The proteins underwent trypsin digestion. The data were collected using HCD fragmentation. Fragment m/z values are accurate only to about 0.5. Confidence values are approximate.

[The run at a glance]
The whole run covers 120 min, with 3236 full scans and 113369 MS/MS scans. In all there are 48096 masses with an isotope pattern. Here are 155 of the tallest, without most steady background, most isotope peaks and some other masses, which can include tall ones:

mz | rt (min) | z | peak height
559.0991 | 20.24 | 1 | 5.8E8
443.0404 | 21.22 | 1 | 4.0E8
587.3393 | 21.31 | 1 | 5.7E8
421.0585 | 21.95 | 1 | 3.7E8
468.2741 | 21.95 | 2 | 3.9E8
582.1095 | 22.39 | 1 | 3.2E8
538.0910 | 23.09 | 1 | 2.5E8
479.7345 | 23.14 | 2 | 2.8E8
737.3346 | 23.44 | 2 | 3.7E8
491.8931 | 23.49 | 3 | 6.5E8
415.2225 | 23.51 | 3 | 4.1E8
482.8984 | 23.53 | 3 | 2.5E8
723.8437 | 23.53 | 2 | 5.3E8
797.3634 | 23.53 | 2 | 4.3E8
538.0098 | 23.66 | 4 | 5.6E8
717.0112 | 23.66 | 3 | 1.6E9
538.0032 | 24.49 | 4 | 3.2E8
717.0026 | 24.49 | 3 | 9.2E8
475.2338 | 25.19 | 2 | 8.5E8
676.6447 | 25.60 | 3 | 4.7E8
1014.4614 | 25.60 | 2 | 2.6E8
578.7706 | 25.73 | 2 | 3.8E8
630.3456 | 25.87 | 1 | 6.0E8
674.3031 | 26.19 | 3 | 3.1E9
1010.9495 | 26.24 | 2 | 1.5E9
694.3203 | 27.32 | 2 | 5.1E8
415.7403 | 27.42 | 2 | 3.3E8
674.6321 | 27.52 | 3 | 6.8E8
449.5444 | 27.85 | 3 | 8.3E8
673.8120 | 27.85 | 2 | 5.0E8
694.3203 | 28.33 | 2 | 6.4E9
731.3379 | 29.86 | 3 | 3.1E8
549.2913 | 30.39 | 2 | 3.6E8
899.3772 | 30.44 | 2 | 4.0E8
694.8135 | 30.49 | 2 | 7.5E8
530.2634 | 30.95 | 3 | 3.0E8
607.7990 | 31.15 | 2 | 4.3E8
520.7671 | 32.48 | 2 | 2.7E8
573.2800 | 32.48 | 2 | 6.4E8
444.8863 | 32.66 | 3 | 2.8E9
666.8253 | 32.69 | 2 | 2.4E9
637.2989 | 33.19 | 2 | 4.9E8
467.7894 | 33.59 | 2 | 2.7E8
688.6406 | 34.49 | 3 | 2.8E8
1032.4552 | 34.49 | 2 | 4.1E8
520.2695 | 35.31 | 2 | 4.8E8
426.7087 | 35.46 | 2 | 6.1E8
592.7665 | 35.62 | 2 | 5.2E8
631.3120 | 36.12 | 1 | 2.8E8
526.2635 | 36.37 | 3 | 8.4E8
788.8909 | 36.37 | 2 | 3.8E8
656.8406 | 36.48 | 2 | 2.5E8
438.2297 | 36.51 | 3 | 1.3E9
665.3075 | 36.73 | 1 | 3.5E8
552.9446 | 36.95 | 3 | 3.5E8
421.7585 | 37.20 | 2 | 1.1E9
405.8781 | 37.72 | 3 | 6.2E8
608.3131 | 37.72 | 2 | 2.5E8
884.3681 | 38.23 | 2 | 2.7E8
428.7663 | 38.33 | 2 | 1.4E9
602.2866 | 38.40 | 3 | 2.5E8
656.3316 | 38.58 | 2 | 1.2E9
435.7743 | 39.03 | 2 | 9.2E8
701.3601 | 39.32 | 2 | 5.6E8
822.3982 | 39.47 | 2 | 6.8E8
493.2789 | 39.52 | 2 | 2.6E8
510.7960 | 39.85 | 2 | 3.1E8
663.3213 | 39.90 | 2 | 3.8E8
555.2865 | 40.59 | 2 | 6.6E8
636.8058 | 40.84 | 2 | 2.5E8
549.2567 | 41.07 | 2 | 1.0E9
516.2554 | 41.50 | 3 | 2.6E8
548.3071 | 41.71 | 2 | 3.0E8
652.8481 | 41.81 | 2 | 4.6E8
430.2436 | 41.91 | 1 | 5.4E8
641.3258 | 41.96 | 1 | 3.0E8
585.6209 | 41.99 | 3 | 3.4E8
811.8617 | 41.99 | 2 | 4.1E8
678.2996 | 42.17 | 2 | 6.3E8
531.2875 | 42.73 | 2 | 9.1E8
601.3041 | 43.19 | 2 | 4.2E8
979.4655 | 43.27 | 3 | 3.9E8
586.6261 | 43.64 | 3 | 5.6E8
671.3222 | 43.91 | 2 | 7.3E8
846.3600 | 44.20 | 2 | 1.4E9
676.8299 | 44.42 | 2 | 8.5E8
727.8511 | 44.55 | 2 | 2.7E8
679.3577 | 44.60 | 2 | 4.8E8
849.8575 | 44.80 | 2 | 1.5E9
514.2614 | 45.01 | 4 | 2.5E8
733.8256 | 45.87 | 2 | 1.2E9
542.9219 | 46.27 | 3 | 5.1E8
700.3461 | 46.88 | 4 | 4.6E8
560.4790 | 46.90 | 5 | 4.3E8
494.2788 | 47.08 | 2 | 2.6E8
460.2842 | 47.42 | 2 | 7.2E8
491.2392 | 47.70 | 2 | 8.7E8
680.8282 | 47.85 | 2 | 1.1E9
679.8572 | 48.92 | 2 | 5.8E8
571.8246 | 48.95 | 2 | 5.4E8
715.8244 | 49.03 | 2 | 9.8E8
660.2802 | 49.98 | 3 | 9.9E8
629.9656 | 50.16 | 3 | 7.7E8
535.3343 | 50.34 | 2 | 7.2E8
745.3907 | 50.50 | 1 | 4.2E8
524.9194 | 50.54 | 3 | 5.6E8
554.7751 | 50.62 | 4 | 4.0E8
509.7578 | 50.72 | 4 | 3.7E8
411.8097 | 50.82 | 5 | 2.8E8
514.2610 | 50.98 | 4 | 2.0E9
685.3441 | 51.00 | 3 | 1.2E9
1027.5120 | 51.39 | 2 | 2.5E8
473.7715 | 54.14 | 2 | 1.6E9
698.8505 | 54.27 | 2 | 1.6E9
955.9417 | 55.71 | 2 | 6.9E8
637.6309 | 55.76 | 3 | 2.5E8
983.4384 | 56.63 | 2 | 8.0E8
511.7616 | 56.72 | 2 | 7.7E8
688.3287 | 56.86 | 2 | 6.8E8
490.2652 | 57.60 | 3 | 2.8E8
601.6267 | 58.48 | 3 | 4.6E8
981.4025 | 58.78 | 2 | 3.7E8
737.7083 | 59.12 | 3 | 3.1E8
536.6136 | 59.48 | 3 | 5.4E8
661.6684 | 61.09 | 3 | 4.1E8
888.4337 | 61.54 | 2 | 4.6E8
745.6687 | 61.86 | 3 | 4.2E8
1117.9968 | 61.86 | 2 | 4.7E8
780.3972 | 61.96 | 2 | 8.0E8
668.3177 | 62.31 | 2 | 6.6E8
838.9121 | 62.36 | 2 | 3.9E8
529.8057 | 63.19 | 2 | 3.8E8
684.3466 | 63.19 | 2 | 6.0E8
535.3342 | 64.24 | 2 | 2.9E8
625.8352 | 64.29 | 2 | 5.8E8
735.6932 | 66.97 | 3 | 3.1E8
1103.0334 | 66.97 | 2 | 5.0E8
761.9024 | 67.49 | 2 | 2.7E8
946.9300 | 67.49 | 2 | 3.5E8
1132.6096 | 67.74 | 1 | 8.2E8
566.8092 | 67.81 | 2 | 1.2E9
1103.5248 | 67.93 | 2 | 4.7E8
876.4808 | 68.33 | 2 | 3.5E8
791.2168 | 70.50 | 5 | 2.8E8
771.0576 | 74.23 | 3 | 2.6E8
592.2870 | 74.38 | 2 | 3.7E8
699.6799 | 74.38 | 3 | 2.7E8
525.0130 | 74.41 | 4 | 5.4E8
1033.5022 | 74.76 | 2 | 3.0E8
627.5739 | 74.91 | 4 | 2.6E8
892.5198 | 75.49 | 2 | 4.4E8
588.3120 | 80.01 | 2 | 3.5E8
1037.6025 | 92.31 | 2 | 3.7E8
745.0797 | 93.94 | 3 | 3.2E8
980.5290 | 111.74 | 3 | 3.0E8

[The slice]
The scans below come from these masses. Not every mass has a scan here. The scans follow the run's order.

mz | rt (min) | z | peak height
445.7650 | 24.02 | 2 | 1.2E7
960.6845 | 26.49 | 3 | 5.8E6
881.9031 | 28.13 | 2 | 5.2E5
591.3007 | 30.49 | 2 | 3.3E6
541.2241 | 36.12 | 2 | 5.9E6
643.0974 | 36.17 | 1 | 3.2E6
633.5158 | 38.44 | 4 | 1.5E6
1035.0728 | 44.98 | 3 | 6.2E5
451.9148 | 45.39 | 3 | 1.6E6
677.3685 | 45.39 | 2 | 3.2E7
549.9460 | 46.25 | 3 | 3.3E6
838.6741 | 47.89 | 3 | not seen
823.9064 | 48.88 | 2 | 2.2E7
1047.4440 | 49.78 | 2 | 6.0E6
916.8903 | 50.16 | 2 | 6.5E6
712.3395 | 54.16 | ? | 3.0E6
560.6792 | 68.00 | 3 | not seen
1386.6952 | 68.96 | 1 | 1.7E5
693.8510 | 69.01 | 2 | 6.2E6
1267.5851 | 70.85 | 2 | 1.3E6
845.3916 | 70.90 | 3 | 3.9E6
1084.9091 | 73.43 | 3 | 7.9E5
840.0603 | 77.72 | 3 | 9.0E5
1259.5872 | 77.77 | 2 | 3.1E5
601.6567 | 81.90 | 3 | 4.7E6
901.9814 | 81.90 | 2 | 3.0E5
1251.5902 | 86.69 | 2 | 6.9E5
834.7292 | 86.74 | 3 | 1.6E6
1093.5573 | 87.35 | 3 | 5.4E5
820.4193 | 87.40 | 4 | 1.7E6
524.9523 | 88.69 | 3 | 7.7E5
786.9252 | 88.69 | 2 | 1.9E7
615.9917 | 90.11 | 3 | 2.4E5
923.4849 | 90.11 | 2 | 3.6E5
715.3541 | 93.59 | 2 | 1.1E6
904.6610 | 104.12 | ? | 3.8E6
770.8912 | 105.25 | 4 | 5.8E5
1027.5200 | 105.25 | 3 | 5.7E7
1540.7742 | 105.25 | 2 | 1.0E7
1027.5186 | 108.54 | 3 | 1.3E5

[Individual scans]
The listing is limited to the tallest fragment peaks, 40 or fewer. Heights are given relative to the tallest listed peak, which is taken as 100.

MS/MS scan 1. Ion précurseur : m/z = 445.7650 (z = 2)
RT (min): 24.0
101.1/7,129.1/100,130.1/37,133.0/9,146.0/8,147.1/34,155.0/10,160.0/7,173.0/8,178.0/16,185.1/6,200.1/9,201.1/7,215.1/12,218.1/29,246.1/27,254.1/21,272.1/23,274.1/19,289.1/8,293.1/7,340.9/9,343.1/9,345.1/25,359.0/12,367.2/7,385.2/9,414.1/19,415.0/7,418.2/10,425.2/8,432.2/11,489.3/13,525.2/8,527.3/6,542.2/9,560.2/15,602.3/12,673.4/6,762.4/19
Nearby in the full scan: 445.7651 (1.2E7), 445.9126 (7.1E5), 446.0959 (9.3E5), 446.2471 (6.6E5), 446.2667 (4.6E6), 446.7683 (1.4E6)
Assignments: 147.1: y1, 218.1: y2, 418.2: y4, 489.3: y5, 602.3: y6, 762.4: y7, 289.1: b2, 560.2: b5, 673.4: b6, 129.1: y1-18, 200.1: y2-18, 272.1: b2-17, 385.2: b3-17, 542.2: b5-18, 101.1: a1
Candidates:
- KC[Carbamidomethyl]LASIAK (90%)

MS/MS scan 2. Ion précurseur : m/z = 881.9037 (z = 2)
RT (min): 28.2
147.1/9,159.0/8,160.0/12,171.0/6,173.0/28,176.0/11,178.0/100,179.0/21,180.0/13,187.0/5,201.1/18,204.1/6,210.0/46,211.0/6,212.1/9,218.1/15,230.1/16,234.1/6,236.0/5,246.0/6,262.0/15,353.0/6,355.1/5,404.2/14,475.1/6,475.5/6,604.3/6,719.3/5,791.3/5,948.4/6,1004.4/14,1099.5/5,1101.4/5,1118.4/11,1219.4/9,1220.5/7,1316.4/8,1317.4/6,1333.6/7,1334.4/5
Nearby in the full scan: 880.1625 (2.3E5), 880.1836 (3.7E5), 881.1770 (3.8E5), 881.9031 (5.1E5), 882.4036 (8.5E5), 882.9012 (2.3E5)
Assignments: 147.1: y1, 218.1: y2, 404.2: y3, 475.1: y4, 604.3: y5, 719.3: y6, 1004.4: y9, 1118.4: y10, 1219.4: y11, 1333.6: y12, 201.1: b2, 1101.4: y10-17, 173.0: a2, 159.0: Imm-W, 1220.5: y11 M+1, 1334.4: y12 M+1
Candidates:
- TVTQNTNGNNDEAWAK (99%)

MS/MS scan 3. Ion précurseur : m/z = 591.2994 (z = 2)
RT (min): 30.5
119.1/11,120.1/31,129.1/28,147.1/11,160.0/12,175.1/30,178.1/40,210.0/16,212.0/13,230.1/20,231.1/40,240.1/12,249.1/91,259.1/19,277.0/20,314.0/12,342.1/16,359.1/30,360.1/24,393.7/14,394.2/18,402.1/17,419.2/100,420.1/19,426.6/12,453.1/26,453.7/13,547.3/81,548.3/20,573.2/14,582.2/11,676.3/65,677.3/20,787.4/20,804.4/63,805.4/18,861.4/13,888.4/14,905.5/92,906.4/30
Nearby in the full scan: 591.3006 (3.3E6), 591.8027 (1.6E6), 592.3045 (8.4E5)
Assignments: 175.1: y1, 419.2: y3, 547.3: y4, 676.3: y5, 804.4: y6, 905.5: y7, 453.1: y7^2, 277.0: b2, 402.1: y3-17, 787.4: y6-17, 888.4: y7-17, 259.1: b2-18, 249.1: a2, 582.2: precursor-18^2, 120.1: Imm-F, 420.1: y3 M+1, 548.3: y4 M+1, 677.3: y5 M+1, 805.4: y6 M+1, 906.4: y7 M+1
Candidates:
- EFTQEKPFR (99%)

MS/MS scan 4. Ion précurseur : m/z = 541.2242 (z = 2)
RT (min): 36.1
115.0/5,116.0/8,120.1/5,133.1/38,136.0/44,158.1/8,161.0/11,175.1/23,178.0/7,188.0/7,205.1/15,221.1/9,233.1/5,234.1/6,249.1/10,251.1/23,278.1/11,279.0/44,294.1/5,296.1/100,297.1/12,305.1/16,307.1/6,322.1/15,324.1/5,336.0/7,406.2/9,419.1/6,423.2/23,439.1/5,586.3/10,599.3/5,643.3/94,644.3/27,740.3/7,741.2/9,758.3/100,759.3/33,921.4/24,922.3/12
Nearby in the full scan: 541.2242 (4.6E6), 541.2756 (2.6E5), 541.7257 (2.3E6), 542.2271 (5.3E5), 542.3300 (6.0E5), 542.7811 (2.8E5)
Assignments: 175.1: y1, 423.2: y3, 586.3: y4, 294.1: y4^2, 643.3: y5, 758.3: y6, 921.4: y7, 324.1: b2, 439.1: b3, 158.1: y1-17, 305.1: y2-17, 406.2: y3-17, 740.3: y6-18, 741.2: y6-17, 307.1: b2-17, 133.1: a1, 296.1: a2, 322.1: y2 or y5^2, 120.1: Imm-F, 136.0: Imm-Y, 644.3: y5 M+1, 759.3: y6 M+1, 922.3: y7 M+1
Candidates:
- C[Carbamidomethyl]YDGYTFR (99%)

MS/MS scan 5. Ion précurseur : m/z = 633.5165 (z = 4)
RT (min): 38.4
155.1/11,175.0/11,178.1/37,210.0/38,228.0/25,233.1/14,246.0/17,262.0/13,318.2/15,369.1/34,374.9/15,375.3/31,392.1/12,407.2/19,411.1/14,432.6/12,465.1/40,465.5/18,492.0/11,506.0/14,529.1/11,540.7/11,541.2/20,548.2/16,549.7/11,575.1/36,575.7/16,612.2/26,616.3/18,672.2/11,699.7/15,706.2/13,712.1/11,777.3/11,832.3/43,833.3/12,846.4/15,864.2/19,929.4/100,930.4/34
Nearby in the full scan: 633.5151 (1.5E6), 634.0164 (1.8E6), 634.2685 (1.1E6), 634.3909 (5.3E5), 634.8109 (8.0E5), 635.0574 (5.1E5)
Assignments: 175.0: y1, 369.1: y3, 541.2: y5, 612.2: y6, 832.3: y8, 929.4: y9, 465.1: y9^2, 411.1: b3, 548.2: b4, 777.3: b7, 864.2: b8, 432.6: b8^2, 549.7: b10^2, 246.0: a2, 833.3: y8 M+1, 930.4: y9 M+1
Candidates:
- C[Carbamidomethyl]IHHGDGSFSC[Carbamidomethyl]AC[Carbamidomethyl]LPGYAGDGHR (99%)

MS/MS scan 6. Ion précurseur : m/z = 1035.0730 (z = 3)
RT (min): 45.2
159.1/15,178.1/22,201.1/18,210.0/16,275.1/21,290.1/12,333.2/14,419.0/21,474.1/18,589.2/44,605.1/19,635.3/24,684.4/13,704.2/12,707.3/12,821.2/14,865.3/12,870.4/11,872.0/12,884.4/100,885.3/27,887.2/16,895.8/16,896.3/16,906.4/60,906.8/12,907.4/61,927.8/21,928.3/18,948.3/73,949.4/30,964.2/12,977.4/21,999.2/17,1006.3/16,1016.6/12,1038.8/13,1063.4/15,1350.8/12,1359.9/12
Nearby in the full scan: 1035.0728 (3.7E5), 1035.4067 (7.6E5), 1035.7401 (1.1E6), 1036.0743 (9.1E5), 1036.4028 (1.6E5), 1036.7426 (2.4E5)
Assignments: 870.4: y7, 964.2: y16^2, 201.1: b2, 589.2: b10^2, 895.8: b15^2, 977.4: b25^3
Candidates:
- TVDYC[Carbamidomethyl]ASENHGC[Carbamidomethyl]EHEC[Carbamidomethyl]VNADGSYLC[Carbamidomethyl]R (30%)

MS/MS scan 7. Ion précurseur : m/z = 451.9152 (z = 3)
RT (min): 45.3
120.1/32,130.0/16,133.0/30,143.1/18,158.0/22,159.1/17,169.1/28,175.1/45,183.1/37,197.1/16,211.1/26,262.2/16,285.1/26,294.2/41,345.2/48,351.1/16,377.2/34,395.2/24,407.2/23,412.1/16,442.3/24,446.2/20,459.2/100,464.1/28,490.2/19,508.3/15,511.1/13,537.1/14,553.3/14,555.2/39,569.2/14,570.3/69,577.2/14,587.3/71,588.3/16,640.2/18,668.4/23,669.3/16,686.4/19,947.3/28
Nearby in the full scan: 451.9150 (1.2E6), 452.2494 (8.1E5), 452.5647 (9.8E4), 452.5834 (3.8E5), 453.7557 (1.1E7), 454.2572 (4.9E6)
Assignments: 175.1: y1, 345.2: y3, 459.2: y4, 587.3: y5, 294.2: y5^2, 686.4: y6, 947.3: y8, 211.1: b2, 407.2: b4, 508.3: b5, 668.4: b6, 158.0: y1-17, 442.3: y4-17, 569.2: y5-18, 570.3: y5-17, 490.2: b5-18, 183.1: a2, 446.2: precursor-18^3, 588.3: y5 M+1
Candidates:
- IPPVTC[Carbamidomethyl]VQNGLR (99%)

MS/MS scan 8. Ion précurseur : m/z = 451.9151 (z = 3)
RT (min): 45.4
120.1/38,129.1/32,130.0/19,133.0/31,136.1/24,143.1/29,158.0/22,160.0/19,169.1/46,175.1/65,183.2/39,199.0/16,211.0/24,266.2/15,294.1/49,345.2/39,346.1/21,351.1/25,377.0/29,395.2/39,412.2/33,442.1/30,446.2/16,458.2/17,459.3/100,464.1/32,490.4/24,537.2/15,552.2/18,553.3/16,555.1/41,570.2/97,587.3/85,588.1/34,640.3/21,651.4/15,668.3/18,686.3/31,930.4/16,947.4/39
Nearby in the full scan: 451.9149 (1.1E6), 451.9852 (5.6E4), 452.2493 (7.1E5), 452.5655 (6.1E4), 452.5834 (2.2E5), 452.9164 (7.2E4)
The same precursor as scan 7 and at about the same time. The peaks in common include scan 7's b6, y1, y3, y4, y5, y5^2, y6 and y8.
Assignments: 175.1: y1, 345.2: y3, 459.3: y4, 587.3: y5, 294.1: y5^2, 686.3: y6, 947.4: y8, 211.0: b2, 668.3: b6, 158.0: y1-17, 930.4: y8-17, 183.2: a2, 446.2: precursor-18^3, 588.1: y5 M+1
Candidates:
- IPPVTC[Carbamidomethyl]VQNGLR (99%)

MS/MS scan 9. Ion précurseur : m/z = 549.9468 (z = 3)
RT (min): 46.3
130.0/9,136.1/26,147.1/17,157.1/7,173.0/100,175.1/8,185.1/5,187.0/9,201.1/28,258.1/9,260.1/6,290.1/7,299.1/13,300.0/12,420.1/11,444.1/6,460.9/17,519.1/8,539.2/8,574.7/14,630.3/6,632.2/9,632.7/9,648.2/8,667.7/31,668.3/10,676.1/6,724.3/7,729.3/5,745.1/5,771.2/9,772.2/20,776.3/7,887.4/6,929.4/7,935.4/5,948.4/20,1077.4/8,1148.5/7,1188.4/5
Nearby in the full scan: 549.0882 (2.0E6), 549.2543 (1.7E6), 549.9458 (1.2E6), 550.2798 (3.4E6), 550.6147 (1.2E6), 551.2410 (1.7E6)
Assignments: 147.1: y1, 420.1: y3, 519.1: y4, 648.2: y5, 776.3: y6, 948.4: y8, 1077.4: y9, 539.2: y9^2, 1148.5: y10, 574.7: y10^2, 632.2: y11^2, 667.7: y12^2, 724.3: y13^2, 201.1: b2, 130.0: y1-17, 630.3: y5-18, 771.2: y14-18^2, 173.0: a2
Candidates:
- SLLANAEGDQEVC[Carbamidomethyl]IK at M+1 (80%)
- SLLAN[Deamidated]AEGDQEVC[Carbamidomethyl]IK (10%)

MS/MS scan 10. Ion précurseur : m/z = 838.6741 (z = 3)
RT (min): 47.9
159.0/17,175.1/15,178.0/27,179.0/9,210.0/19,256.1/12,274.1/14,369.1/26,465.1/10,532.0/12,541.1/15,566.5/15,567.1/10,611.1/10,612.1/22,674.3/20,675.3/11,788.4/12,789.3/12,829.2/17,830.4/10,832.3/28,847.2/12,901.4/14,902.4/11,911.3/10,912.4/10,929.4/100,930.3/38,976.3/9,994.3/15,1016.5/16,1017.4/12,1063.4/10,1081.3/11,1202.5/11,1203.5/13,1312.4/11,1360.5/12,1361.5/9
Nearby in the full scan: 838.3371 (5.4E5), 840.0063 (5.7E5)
Assignments: 175.1: y1, 369.1: y3, 612.1: y6, 832.3: y8, 929.4: y9, 465.1: y9^2, 1202.5: y11, 847.2: b8, 994.3: b9, 1081.3: b10, 1312.4: b12, 911.3: y9-18, 829.2: b8-18, 976.3: b9-18, 1063.4: b10-18, 541.1: y5 or b10^2, 830.4: b8-18 M+1, 930.3: y9 M+1
Candidates:
- C[Pyro-carbamidomethyl]IHHGDGSFSC[Carbamidomethyl]AC[Carbamidomethyl]LPGYAGDGHR (35%)

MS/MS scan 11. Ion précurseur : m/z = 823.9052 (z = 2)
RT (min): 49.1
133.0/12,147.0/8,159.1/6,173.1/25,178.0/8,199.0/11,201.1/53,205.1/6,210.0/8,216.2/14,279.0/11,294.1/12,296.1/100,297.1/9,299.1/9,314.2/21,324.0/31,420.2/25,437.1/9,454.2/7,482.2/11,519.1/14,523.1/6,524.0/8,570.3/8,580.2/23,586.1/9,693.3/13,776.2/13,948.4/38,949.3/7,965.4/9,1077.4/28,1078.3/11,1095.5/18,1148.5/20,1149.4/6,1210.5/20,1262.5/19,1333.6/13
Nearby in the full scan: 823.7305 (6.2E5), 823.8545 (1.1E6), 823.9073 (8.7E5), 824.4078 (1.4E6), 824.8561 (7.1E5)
Assignments: 147.0: y1, 420.2: y3, 519.1: y4, 776.2: y6, 948.4: y8, 1077.4: y9, 1148.5: y10, 1262.5: y11, 1333.6: y12, 201.1: b2, 314.2: b3, 570.3: b6, 437.1: y7-18^2, 296.1: b3-18, 482.2: b5-17, 1210.5: b12-17, 173.1: a2, 949.3: y8 M+1, 1078.3: y9 M+1, 1149.4: y10 M+1
Candidates:
- SLLANAEGDQEVC[Carbamidomethyl]IK (99%)

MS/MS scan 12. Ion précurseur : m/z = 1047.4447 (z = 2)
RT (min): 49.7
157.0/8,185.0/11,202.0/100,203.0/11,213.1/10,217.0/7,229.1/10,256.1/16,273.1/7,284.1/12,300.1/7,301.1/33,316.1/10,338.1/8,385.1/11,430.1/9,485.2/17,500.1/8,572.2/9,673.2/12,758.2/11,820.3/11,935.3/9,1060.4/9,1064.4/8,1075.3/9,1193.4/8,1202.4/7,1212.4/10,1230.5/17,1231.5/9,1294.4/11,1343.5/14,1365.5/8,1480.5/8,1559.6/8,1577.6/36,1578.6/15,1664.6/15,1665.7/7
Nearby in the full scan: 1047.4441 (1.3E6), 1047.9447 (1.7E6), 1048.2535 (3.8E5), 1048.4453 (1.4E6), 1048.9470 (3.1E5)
Assignments: 485.2: y4, 572.2: y5, 673.2: y6, 820.3: y7, 935.3: y8, 1064.4: y9, 1193.4: y10, 1294.4: y11, 1365.5: y12, 1480.5: y13, 1577.6: y14, 1664.6: y15, 202.0: b2, 301.1: b3, 430.1: b4, 217.0: y2-18, 1559.6: y14-18, 185.0: b2-17, 284.1: b3-17, 500.1: b5-17, 273.1: a3, 1578.6: y14 M+1, 1665.7: y15 M+1
Candidates:
- SNVESPDATEEDFTSHIES (99%)

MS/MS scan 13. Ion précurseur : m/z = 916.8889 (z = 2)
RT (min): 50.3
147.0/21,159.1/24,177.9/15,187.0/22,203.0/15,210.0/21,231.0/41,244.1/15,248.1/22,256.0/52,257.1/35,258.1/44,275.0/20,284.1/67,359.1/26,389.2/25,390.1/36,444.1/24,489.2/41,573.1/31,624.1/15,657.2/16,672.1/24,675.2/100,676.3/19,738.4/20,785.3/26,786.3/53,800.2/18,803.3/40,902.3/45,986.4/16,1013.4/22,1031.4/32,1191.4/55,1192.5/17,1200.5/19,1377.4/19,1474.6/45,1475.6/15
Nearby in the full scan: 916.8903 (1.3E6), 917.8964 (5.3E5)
Assignments: 147.0: y1, 275.0: y2, 390.1: y3, 489.2: y4, 675.2: y6, 803.3: y7, 902.3: y8, 1031.4: y9, 1191.4: y10, 1377.4: y11, 1474.6: y12, 231.0: b2, 359.1: b3, 258.1: y2-17, 657.2: y6-18, 624.1: b5-18, 203.0: a2, 785.3: b6-17 or y7-18, 1013.4: y9-18 or b8-17, 159.1: Imm-W, 676.3: y6 M+1, 1192.5: y10 M+1, 1475.6: y12 M+1
Candidates:
- DDQPWC[Carbamidomethyl]EVQGEVDQK (99%)

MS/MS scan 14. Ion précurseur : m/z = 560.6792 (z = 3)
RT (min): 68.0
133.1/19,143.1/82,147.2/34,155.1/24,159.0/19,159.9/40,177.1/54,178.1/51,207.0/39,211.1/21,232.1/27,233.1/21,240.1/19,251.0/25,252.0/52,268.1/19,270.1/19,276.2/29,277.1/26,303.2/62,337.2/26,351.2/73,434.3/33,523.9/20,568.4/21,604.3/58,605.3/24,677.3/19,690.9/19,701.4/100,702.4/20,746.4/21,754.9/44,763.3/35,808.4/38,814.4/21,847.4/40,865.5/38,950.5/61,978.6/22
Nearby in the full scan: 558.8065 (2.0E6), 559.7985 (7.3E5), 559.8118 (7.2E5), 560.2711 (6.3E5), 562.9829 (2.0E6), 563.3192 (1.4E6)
Assignments: 147.2: y1, 434.3: y4, 604.3: y6, 701.4: y7, 351.2: y7^2, 814.4: y8, 690.9: y13^2, 754.9: y14^2, 568.4: b5, 865.5: b8, 978.6: b9, 143.1: a2, 605.3: y6 M+1, 702.4: y7 M+1
Candidates:
- AVQLRPISLPGISSIK at M+1 (99%)

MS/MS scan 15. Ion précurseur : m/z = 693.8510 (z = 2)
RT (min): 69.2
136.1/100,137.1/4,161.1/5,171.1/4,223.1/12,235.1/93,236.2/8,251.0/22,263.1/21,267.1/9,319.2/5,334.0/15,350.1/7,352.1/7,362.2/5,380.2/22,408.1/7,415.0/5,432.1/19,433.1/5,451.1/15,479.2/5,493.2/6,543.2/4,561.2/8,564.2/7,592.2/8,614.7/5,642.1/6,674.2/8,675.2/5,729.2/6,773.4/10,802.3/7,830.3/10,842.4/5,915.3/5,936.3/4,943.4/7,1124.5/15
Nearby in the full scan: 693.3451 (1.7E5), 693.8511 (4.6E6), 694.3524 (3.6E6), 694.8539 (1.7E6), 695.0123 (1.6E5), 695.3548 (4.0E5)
Assignments: 432.1: y3, 561.2: y4, 674.2: y5, 773.4: y6, 936.3: y7, 1124.5: y9, 263.1: b2, 451.1: b4, 543.2: y4-18, 235.1: a2
Candidates:
- YVTSYVLEHLY (99%)

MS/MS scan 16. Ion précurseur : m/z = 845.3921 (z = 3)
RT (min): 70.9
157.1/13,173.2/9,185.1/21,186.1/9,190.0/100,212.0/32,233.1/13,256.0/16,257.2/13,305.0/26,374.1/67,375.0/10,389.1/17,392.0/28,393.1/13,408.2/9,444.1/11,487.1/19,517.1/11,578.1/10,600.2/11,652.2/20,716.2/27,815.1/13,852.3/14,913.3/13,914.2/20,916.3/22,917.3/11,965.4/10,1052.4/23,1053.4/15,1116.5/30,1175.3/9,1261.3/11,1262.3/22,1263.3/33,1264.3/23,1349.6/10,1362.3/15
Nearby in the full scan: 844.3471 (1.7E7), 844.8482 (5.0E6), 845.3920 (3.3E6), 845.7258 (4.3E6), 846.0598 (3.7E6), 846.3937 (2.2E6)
Assignments: 393.1: y3, 815.1: y6, 408.2: y6^2, 916.3: y7, 1116.5: y9, 652.2: y11^2, 190.0: b1, 305.0: b2, 392.0: b3, 374.1: b3-18, 487.1: b4-18, 716.2: y5 or b6, 375.0: b3-18 M+1, 917.3: y7 M+1
Candidates:
- [Acetyl]-M[Oxidation]DSLPNPYQQSVSLTVC[Carbamidomethyl]YM[Oxidation]VK (90%)

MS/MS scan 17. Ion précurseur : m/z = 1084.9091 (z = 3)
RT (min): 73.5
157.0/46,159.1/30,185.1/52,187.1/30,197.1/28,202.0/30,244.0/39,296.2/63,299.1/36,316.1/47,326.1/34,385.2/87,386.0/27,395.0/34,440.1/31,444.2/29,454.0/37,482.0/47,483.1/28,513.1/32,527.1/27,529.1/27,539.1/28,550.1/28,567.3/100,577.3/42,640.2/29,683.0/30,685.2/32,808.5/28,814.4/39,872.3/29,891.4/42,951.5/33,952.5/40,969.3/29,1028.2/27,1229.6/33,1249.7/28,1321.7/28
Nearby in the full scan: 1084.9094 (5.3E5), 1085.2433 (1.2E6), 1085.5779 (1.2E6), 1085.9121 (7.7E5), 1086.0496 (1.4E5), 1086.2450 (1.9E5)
Assignments: 385.2: y4, 513.1: y5, 951.5: y9, 1249.7: y12, 185.1: b2, 157.0: a2, 244.0: a3
Candidates:
- AISNNEADAVTLDGGLVYEAGLKPNNLKPVVA (60%)

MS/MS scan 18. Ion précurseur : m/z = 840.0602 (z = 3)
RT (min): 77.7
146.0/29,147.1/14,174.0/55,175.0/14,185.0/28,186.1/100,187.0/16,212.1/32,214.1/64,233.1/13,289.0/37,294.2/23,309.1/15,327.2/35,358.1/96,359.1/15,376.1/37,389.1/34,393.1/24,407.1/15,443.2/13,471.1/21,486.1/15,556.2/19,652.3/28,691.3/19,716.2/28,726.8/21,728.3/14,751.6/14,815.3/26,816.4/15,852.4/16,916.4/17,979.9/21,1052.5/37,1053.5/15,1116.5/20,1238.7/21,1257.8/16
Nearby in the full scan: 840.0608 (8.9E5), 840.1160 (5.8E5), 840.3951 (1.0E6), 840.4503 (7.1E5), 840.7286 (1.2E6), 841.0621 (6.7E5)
Relative to scan 16, the neutral mass is about 16.00 Da lighter. The peaks in common include that scan's y3, y6, y7 and y9. Shifted by that mass: scan 16's b1 to 174.0, b2 to 289.0, b3 to 376.1.
Assignments: 393.1: y3, 556.2: y4, 716.2: y5, 815.3: y6, 916.4: y7, 1116.5: y9, 174.0: b1, 289.0: b2, 376.1: b3, 358.1: b3-18, 471.1: b4-18, 146.0: a1, 652.3: b11^2 or y11^2, 852.4: b15^2 or y14-18^2, 359.1: b3-18 M+1, 816.4: y6 M+1
Candidates:
- [Acetyl]-MDSLPNPYQQSVSLTVC[Carbamidomethyl]YM[Oxidation]VK (99%)

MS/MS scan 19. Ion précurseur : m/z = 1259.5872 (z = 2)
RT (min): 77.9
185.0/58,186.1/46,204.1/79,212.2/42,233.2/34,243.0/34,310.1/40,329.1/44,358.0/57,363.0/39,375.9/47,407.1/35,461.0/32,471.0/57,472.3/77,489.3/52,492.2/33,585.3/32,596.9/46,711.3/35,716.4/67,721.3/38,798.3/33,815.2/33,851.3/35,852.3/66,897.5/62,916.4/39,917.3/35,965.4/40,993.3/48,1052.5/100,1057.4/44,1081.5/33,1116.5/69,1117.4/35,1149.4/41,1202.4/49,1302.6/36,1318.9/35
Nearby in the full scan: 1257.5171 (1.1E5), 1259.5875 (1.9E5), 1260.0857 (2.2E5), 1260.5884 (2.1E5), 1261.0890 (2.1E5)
Same neutral mass as scan 18, at another charge and at about the same time. Shared peaks include scan 18's y5, y7 and y9.
Assignments: 716.4: y5, 916.4: y7, 1116.5: y9, 1302.6: y11, 489.3: b4, 1117.4: y9 M+1
Candidates:
- [Acetyl]-MDSLPNPYQQSVSLTVC[Carbamidomethyl]YM[Oxidation]VK (90%)

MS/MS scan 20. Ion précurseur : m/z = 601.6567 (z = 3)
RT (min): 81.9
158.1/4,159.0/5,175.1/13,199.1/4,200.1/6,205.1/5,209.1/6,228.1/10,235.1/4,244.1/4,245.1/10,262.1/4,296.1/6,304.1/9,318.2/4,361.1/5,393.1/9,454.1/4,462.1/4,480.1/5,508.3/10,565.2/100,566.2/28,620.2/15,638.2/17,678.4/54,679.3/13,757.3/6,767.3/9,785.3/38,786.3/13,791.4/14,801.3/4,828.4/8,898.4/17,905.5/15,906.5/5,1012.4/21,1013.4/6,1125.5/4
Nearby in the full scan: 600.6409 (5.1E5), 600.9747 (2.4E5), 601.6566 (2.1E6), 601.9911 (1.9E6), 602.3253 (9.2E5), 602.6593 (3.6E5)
Assignments: 175.1: y1, 262.1: y2, 361.1: y3, 508.3: y4, 565.2: y5, 678.4: y6, 791.4: y7, 905.5: y8, 480.1: b5, 638.2: b7, 785.3: b8, 898.4: b9, 1012.4: b10, 1125.5: b11, 158.1: y1-17, 244.1: y2-18, 245.1: y2-17, 304.1: b3-18, 462.1: b5-18, 767.3: b8-18, 393.1: b4 or b8^2, 620.2: b7-18 or b12^2, 566.2: y5 M+1, 679.3: y6 M+1, 786.3: b8 M+1, 906.5: y8 M+1, 1013.4: b10 M+1
Candidates:
- SPHASSAFLNLIGFVSR (99%)

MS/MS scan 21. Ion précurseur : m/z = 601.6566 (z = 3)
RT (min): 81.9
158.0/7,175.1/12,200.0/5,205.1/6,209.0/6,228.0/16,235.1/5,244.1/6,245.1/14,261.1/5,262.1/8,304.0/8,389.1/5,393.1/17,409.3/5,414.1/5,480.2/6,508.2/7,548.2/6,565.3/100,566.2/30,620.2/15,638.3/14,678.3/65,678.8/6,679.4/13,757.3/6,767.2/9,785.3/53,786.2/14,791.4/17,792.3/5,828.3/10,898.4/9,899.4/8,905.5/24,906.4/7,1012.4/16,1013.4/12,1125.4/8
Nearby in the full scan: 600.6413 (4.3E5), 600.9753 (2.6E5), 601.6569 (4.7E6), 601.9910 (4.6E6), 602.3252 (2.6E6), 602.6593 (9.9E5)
The same precursor as scan 20 and at about the same time. Recurring here: scan 20's b11, y1, y2, y4, y5, y6, y7 and y8.
Assignments: 175.1: y1, 262.1: y2, 508.2: y4, 565.3: y5, 678.3: y6, 791.4: y7, 905.5: y8, 480.2: b5, 638.3: b7, 785.3: b8, 898.4: b9, 1012.4: b10, 1125.4: b11, 158.0: y1-17, 244.1: y2-18, 245.1: y2-17, 548.2: y5-17, 304.0: b3-18, 767.2: b8-18, 393.1: b4 or b8^2, 620.2: b7-18 or b12^2, 566.2: y5 M+1, 786.2: b8 M+1, 792.3: y7 M+1, 906.4: y8 M+1, 1013.4: b10 M+1
Candidates:
- SPHASSAFLNLIGFVSR (99%)

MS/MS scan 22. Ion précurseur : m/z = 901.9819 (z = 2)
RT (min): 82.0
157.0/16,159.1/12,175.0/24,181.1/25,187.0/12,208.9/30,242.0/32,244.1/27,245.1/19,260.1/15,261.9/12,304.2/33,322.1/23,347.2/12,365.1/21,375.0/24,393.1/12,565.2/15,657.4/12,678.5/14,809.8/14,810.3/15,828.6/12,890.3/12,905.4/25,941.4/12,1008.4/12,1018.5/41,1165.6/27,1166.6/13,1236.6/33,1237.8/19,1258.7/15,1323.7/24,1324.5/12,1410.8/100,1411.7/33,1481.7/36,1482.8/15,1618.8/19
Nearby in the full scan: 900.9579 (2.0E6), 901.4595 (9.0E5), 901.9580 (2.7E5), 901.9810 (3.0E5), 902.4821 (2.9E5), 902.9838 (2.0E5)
The same neutral mass as scan 20, in a different charge state and at about the same time. The peaks in common include scan 20's y1, y2, y5, y6 and y8.
Assignments: 175.0: y1, 261.9: y2, 565.2: y5, 678.5: y6, 905.4: y8, 1018.5: y9, 1165.6: y10, 1236.6: y11, 1323.7: y12, 1410.8: y13, 1481.7: y14, 1618.8: y15, 810.3: y15^2, 322.1: b3, 393.1: b4, 244.1: y2-18, 304.2: b3-18, 375.0: b4-18, 365.1: a4, 157.0: a2 or y1-18, 1166.6: y10 M+1, 1237.8: y11 M+1, 1324.5: y12 M+1, 1411.7: y13 M+1, 1482.8: y14 M+1
Candidates:
- SPHASSAFLNLIGFVSR (99%)

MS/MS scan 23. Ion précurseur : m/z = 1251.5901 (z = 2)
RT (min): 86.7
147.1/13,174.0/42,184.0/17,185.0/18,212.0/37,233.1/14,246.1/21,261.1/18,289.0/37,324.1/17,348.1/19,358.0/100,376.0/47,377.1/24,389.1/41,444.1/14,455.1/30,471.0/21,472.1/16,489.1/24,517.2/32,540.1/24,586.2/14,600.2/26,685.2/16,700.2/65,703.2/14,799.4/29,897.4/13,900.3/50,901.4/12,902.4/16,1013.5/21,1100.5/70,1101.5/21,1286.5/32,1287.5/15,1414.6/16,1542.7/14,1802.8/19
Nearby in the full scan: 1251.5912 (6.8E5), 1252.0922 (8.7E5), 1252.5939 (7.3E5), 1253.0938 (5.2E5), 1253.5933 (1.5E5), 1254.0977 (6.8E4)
Compared with scan 18, this peptide measures about 15.99 Da lighter. Shared peaks include scan 18's b1, b2 and b3. Moved by the same mass: scan 18's y4 to 540.1, y6 to 799.4, y7 to 900.3, y9 to 1100.5.
Assignments: 147.1: y1, 246.1: y2, 540.1: y4, 799.4: y6, 900.3: y7, 1013.5: y8, 1100.5: y9, 600.2: y10^2, 1286.5: y11, 1414.6: y12, 1542.7: y13, 902.4: y15^2, 174.0: b1, 289.0: b2, 376.0: b3, 489.1: b4, 586.2: b5, 358.0: b3-18, 471.0: b4-18, 261.1: a2, 348.1: a3, 700.2: y5 or b6, 1802.8: y15 or b16, 901.4: y7 M+1, 1101.5: y9 M+1, 1287.5: y11 M+1
Candidates:
- [Acetyl]-MDSLPNPYQQSVSLTVC[Carbamidomethyl]YMVK (99%)

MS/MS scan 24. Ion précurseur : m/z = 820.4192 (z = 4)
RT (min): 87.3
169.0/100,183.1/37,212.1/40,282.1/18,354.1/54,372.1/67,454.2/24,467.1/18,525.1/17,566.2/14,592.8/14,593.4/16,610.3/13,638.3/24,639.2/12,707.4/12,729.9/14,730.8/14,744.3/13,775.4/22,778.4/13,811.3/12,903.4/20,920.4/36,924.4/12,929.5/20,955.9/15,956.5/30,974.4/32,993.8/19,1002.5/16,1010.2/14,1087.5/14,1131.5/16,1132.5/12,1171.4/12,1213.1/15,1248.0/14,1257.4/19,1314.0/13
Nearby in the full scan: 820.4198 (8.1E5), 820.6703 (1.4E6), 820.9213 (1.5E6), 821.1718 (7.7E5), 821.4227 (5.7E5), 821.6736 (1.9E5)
Assignments: 372.1: y3, 974.4: y9, 1087.5: y10, 929.5: y25^3, 169.0: b2, 282.1: b3, 592.8: b11^2, 354.1: y3-18, 467.1: y4-18, 956.5: y9-18, 778.4: a8
Candidates:
- APLPNLEALHQVEIELSEHALTTDTAIHTD (90%)

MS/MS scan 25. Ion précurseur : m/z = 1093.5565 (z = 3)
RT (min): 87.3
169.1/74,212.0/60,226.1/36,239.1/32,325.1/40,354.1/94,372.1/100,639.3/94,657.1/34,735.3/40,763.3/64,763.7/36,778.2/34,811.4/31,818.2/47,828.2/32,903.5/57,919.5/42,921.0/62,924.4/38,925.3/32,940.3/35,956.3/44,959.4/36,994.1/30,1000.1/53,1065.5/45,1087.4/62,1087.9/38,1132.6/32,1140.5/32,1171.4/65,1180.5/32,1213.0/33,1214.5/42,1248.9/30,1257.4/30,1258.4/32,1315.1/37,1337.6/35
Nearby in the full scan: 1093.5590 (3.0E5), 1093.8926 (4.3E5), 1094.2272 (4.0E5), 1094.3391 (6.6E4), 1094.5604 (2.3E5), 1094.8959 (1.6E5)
Same neutral mass as scan 24, at another charge and at about the same time. The peaks in common include that scan's b2, y3 and y10.
Assignments: 372.1: y3, 1087.4: y10, 1180.5: y21^2, 1337.6: y24^2, 1000.1: y27^3, 169.1: b2, 735.3: b7, 919.5: b9, 828.2: b15^2
Candidates:
- APLPNLEALHQVEIELSEHALTTDTAIHTD (90%)

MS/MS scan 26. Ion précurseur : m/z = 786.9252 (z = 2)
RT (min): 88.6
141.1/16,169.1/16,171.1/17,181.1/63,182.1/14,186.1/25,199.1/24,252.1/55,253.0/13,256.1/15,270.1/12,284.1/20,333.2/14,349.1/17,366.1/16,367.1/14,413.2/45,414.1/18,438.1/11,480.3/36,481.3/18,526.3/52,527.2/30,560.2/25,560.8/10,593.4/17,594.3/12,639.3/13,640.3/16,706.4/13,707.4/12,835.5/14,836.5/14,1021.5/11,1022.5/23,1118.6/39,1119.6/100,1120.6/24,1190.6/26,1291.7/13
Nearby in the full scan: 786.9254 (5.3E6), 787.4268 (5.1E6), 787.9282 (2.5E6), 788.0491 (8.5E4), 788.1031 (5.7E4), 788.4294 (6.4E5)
Assignments: 333.2: y3, 480.3: y4, 593.4: y5, 706.4: y6, 835.5: y7, 1021.5: y8, 1118.6: y9, 560.2: y9^2, 186.1: b2, 169.1: b2-17, 366.1: b4-18, 438.1: b5-17
Candidates:
- ANPTAPWELIFSVK (99%)

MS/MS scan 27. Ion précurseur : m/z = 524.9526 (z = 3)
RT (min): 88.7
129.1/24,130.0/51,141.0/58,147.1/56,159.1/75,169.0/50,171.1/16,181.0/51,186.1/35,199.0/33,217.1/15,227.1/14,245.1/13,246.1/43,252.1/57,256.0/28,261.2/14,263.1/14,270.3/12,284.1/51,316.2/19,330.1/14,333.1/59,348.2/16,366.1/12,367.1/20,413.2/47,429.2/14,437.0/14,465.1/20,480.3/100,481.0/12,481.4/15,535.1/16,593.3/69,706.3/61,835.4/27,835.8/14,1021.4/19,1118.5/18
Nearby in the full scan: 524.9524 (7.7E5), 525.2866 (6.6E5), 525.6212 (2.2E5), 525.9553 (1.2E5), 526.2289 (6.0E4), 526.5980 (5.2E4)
Same neutral mass as scan 26, in a different charge state and at about the same time. Shared peaks include that scan's b2, y3, y4, y5, y6, y7, y8 and y9.
Assignments: 147.1: y1, 246.1: y2, 333.1: y3, 480.3: y4, 593.3: y5, 706.3: y6, 835.4: y7, 1021.4: y8, 1118.5: y9, 186.1: b2, 129.1: y1-18, 130.0: y1-17, 316.2: y3-17, 169.0: b2-17, 366.1: b4-18, 367.1: b4-17, 535.1: b6-17, 159.1: Imm-W
Candidates:
- ANPTAPWELIFSVK (99%)

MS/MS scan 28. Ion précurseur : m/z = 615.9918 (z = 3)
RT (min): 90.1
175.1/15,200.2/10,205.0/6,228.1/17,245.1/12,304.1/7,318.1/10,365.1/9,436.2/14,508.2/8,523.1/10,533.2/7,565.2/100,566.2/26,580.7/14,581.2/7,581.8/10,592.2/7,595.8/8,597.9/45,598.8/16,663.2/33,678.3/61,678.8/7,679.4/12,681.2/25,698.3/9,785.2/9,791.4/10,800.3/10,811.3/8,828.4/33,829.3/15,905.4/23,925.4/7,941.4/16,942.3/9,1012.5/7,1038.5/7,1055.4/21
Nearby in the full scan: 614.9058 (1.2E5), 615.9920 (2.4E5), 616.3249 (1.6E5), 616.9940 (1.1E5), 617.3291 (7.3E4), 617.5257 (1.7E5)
Compared with scan 22, this peptide measures about 43.00 Da heavier. The peaks in common include that scan's y1, y5, y6 and y8. Shifted by that mass: that scan's b3 to 365.1, b4 to 436.2.
Assignments: 175.1: y1, 508.2: y4, 565.2: y5, 678.3: y6, 791.4: y7, 905.4: y8, 228.1: b2, 365.1: b3, 436.2: b4, 523.1: b5, 681.2: b7, 828.4: b8, 941.4: b9, 1055.4: b10, 245.1: y2-17, 592.2: b6-18, 663.2: b7-18, 1038.5: b10-17, 566.2: y5 M+1, 829.3: b8 M+1, 942.3: b9 M+1
Candidates:
- [Carbamyl]-SPHASSAFLNLIGFVSR (85%)

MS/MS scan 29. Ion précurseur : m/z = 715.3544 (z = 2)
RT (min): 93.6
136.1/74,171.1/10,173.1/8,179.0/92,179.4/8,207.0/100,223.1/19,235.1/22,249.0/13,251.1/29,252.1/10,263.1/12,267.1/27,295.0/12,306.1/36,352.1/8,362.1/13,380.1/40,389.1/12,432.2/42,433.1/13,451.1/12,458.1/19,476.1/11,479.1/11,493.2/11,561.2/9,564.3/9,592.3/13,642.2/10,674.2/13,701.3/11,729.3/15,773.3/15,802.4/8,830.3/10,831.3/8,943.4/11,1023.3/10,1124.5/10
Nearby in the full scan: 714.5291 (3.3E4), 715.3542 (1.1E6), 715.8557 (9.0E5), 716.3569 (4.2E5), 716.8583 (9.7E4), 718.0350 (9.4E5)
Relative to scan 15, this peptide measures about 43.01 Da heavier. The peaks in common include scan 15's y3, y4, y5, y6 and y9. Shifted by that mass: that scan's b2 to 306.1.
Assignments: 295.0: y2, 432.2: y3, 561.2: y4, 674.2: y5, 773.3: y6, 1023.3: y8, 1124.5: y9, 207.0: b1, 306.1: b2, 389.1: b3-18, 476.1: b4-18, 179.0: a1, 136.1: Imm-Y, 433.1: y3 M+1
Candidates:
- [Carbamyl]-YVTSYVLEHLY (90%)

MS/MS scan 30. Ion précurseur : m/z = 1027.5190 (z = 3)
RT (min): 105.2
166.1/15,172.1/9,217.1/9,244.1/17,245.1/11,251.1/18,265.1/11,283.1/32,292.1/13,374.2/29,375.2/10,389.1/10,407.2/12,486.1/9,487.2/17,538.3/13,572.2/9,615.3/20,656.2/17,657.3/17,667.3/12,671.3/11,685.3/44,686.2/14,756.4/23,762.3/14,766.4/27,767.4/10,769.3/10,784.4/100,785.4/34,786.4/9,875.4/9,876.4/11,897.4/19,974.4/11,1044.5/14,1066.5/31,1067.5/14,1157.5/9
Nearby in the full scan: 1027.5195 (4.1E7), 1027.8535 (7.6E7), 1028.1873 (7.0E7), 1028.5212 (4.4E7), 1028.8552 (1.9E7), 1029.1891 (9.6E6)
Assignments: 166.1: y1, 265.1: y2, 251.1: b2, 538.3: b5, 784.4: b7, 1066.5: b10, 766.4: b7-18, 756.4: a7, 667.3: b6-18 or y5-18, 685.3: y5 or b6, 767.4: b7-18 M+1, 785.4: b7 M+1, 1067.5: b10 M+1
Candidates:
- LHTDAFVPGQPFELQFLVLENEYQVF (90%)

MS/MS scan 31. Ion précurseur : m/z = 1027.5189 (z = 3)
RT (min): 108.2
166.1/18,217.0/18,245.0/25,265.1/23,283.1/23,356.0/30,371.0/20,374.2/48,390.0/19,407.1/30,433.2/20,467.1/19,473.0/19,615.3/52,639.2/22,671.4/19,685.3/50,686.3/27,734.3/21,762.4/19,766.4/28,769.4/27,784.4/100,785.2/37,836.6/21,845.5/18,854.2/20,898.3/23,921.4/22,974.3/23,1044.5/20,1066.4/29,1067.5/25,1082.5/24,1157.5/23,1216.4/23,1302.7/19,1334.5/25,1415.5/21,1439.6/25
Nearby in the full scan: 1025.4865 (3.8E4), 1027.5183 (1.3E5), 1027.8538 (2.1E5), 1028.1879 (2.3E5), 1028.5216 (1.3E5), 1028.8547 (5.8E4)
The same precursor as scan 30, but 3 min later. Recurring here: that scan's b7, b10, y1 and y2.
Assignments: 166.1: y1, 265.1: y2, 467.1: b4, 784.4: b7, 1066.4: b10, 1439.6: b13, 766.4: b7-18, 685.3: y5 or b6, 785.2: b7 M+1, 1067.5: b10 M+1
Candidates:
- LHTDAFVPGQPFELQFLVLENEYQVF (90%)

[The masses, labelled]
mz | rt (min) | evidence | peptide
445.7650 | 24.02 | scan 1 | KC[Carbamidomethyl]LASIAK
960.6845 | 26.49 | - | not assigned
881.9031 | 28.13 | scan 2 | TVTQNTNGNNDEAWAK
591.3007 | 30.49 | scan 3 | EFTQEKPFR
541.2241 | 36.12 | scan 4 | C[Carbamidomethyl]YDGYTFR
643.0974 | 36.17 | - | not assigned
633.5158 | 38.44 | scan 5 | C[Carbamidomethyl]IHHGDGSFSC[Carbamidomethyl]AC[Carbamidomethyl]LPGYAGDGHR
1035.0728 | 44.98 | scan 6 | TVDYC[Carbamidomethyl]ASENHGC[Carbamidomethyl]EHEC[Carbamidomethyl]VNADGSYLC[Carbamidomethyl]R (only a guess)
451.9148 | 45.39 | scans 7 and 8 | IPPVTC[Carbamidomethyl]VQNGLR
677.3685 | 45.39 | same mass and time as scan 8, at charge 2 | IPPVTC[Carbamidomethyl]VQNGLR
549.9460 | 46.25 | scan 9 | SLLANAEGDQEVC[Carbamidomethyl]IK at M+1 (uncertain)
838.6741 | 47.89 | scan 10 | C[Pyro-carbamidomethyl]IHHGDGSFSC[Carbamidomethyl]AC[Carbamidomethyl]LPGYAGDGHR (only a guess)
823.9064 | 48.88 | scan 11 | SLLANAEGDQEVC[Carbamidomethyl]IK
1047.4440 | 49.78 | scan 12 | SNVESPDATEEDFTSHIES
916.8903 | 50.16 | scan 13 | DDQPWC[Carbamidomethyl]EVQGEVDQK
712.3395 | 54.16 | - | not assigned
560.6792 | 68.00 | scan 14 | AVQLRPISLPGISSIK at M+1
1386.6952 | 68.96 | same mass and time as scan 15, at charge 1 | YVTSYVLEHLY
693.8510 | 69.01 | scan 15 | YVTSYVLEHLY
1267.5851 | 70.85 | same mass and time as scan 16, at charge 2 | [Acetyl]-M[Oxidation]DSLPNPYQQSVSLTVC[Carbamidomethyl]YM[Oxidation]VK
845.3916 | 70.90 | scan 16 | [Acetyl]-M[Oxidation]DSLPNPYQQSVSLTVC[Carbamidomethyl]YM[Oxidation]VK
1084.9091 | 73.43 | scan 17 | AISNNEADAVTLDGGLVYEAGLKPNNLKPVVA (uncertain)
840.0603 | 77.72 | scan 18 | [Acetyl]-MDSLPNPYQQSVSLTVC[Carbamidomethyl]YM[Oxidation]VK
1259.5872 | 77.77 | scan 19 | [Acetyl]-MDSLPNPYQQSVSLTVC[Carbamidomethyl]YM[Oxidation]VK
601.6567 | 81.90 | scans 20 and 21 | SPHASSAFLNLIGFVSR
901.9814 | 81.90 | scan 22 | SPHASSAFLNLIGFVSR
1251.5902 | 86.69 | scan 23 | [Acetyl]-MDSLPNPYQQSVSLTVC[Carbamidomethyl]YMVK
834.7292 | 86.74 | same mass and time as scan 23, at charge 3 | [Acetyl]-MDSLPNPYQQSVSLTVC[Carbamidomethyl]YMVK
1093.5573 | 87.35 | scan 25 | APLPNLEALHQVEIELSEHALTTDTAIHTD
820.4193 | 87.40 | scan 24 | APLPNLEALHQVEIELSEHALTTDTAIHTD
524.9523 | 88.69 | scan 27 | ANPTAPWELIFSVK
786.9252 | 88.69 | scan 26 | ANPTAPWELIFSVK
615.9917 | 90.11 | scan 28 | [Carbamyl]-SPHASSAFLNLIGFVSR
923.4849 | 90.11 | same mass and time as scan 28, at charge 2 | [Carbamyl]-SPHASSAFLNLIGFVSR
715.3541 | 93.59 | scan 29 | [Carbamyl]-YVTSYVLEHLY
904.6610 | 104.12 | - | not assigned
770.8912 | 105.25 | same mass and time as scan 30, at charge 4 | LHTDAFVPGQPFELQFLVLENEYQVF
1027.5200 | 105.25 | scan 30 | LHTDAFVPGQPFELQFLVLENEYQVF
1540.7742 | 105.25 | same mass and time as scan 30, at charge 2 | LHTDAFVPGQPFELQFLVLENEYQVF
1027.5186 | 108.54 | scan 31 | LHTDAFVPGQPFELQFLVLENEYQVF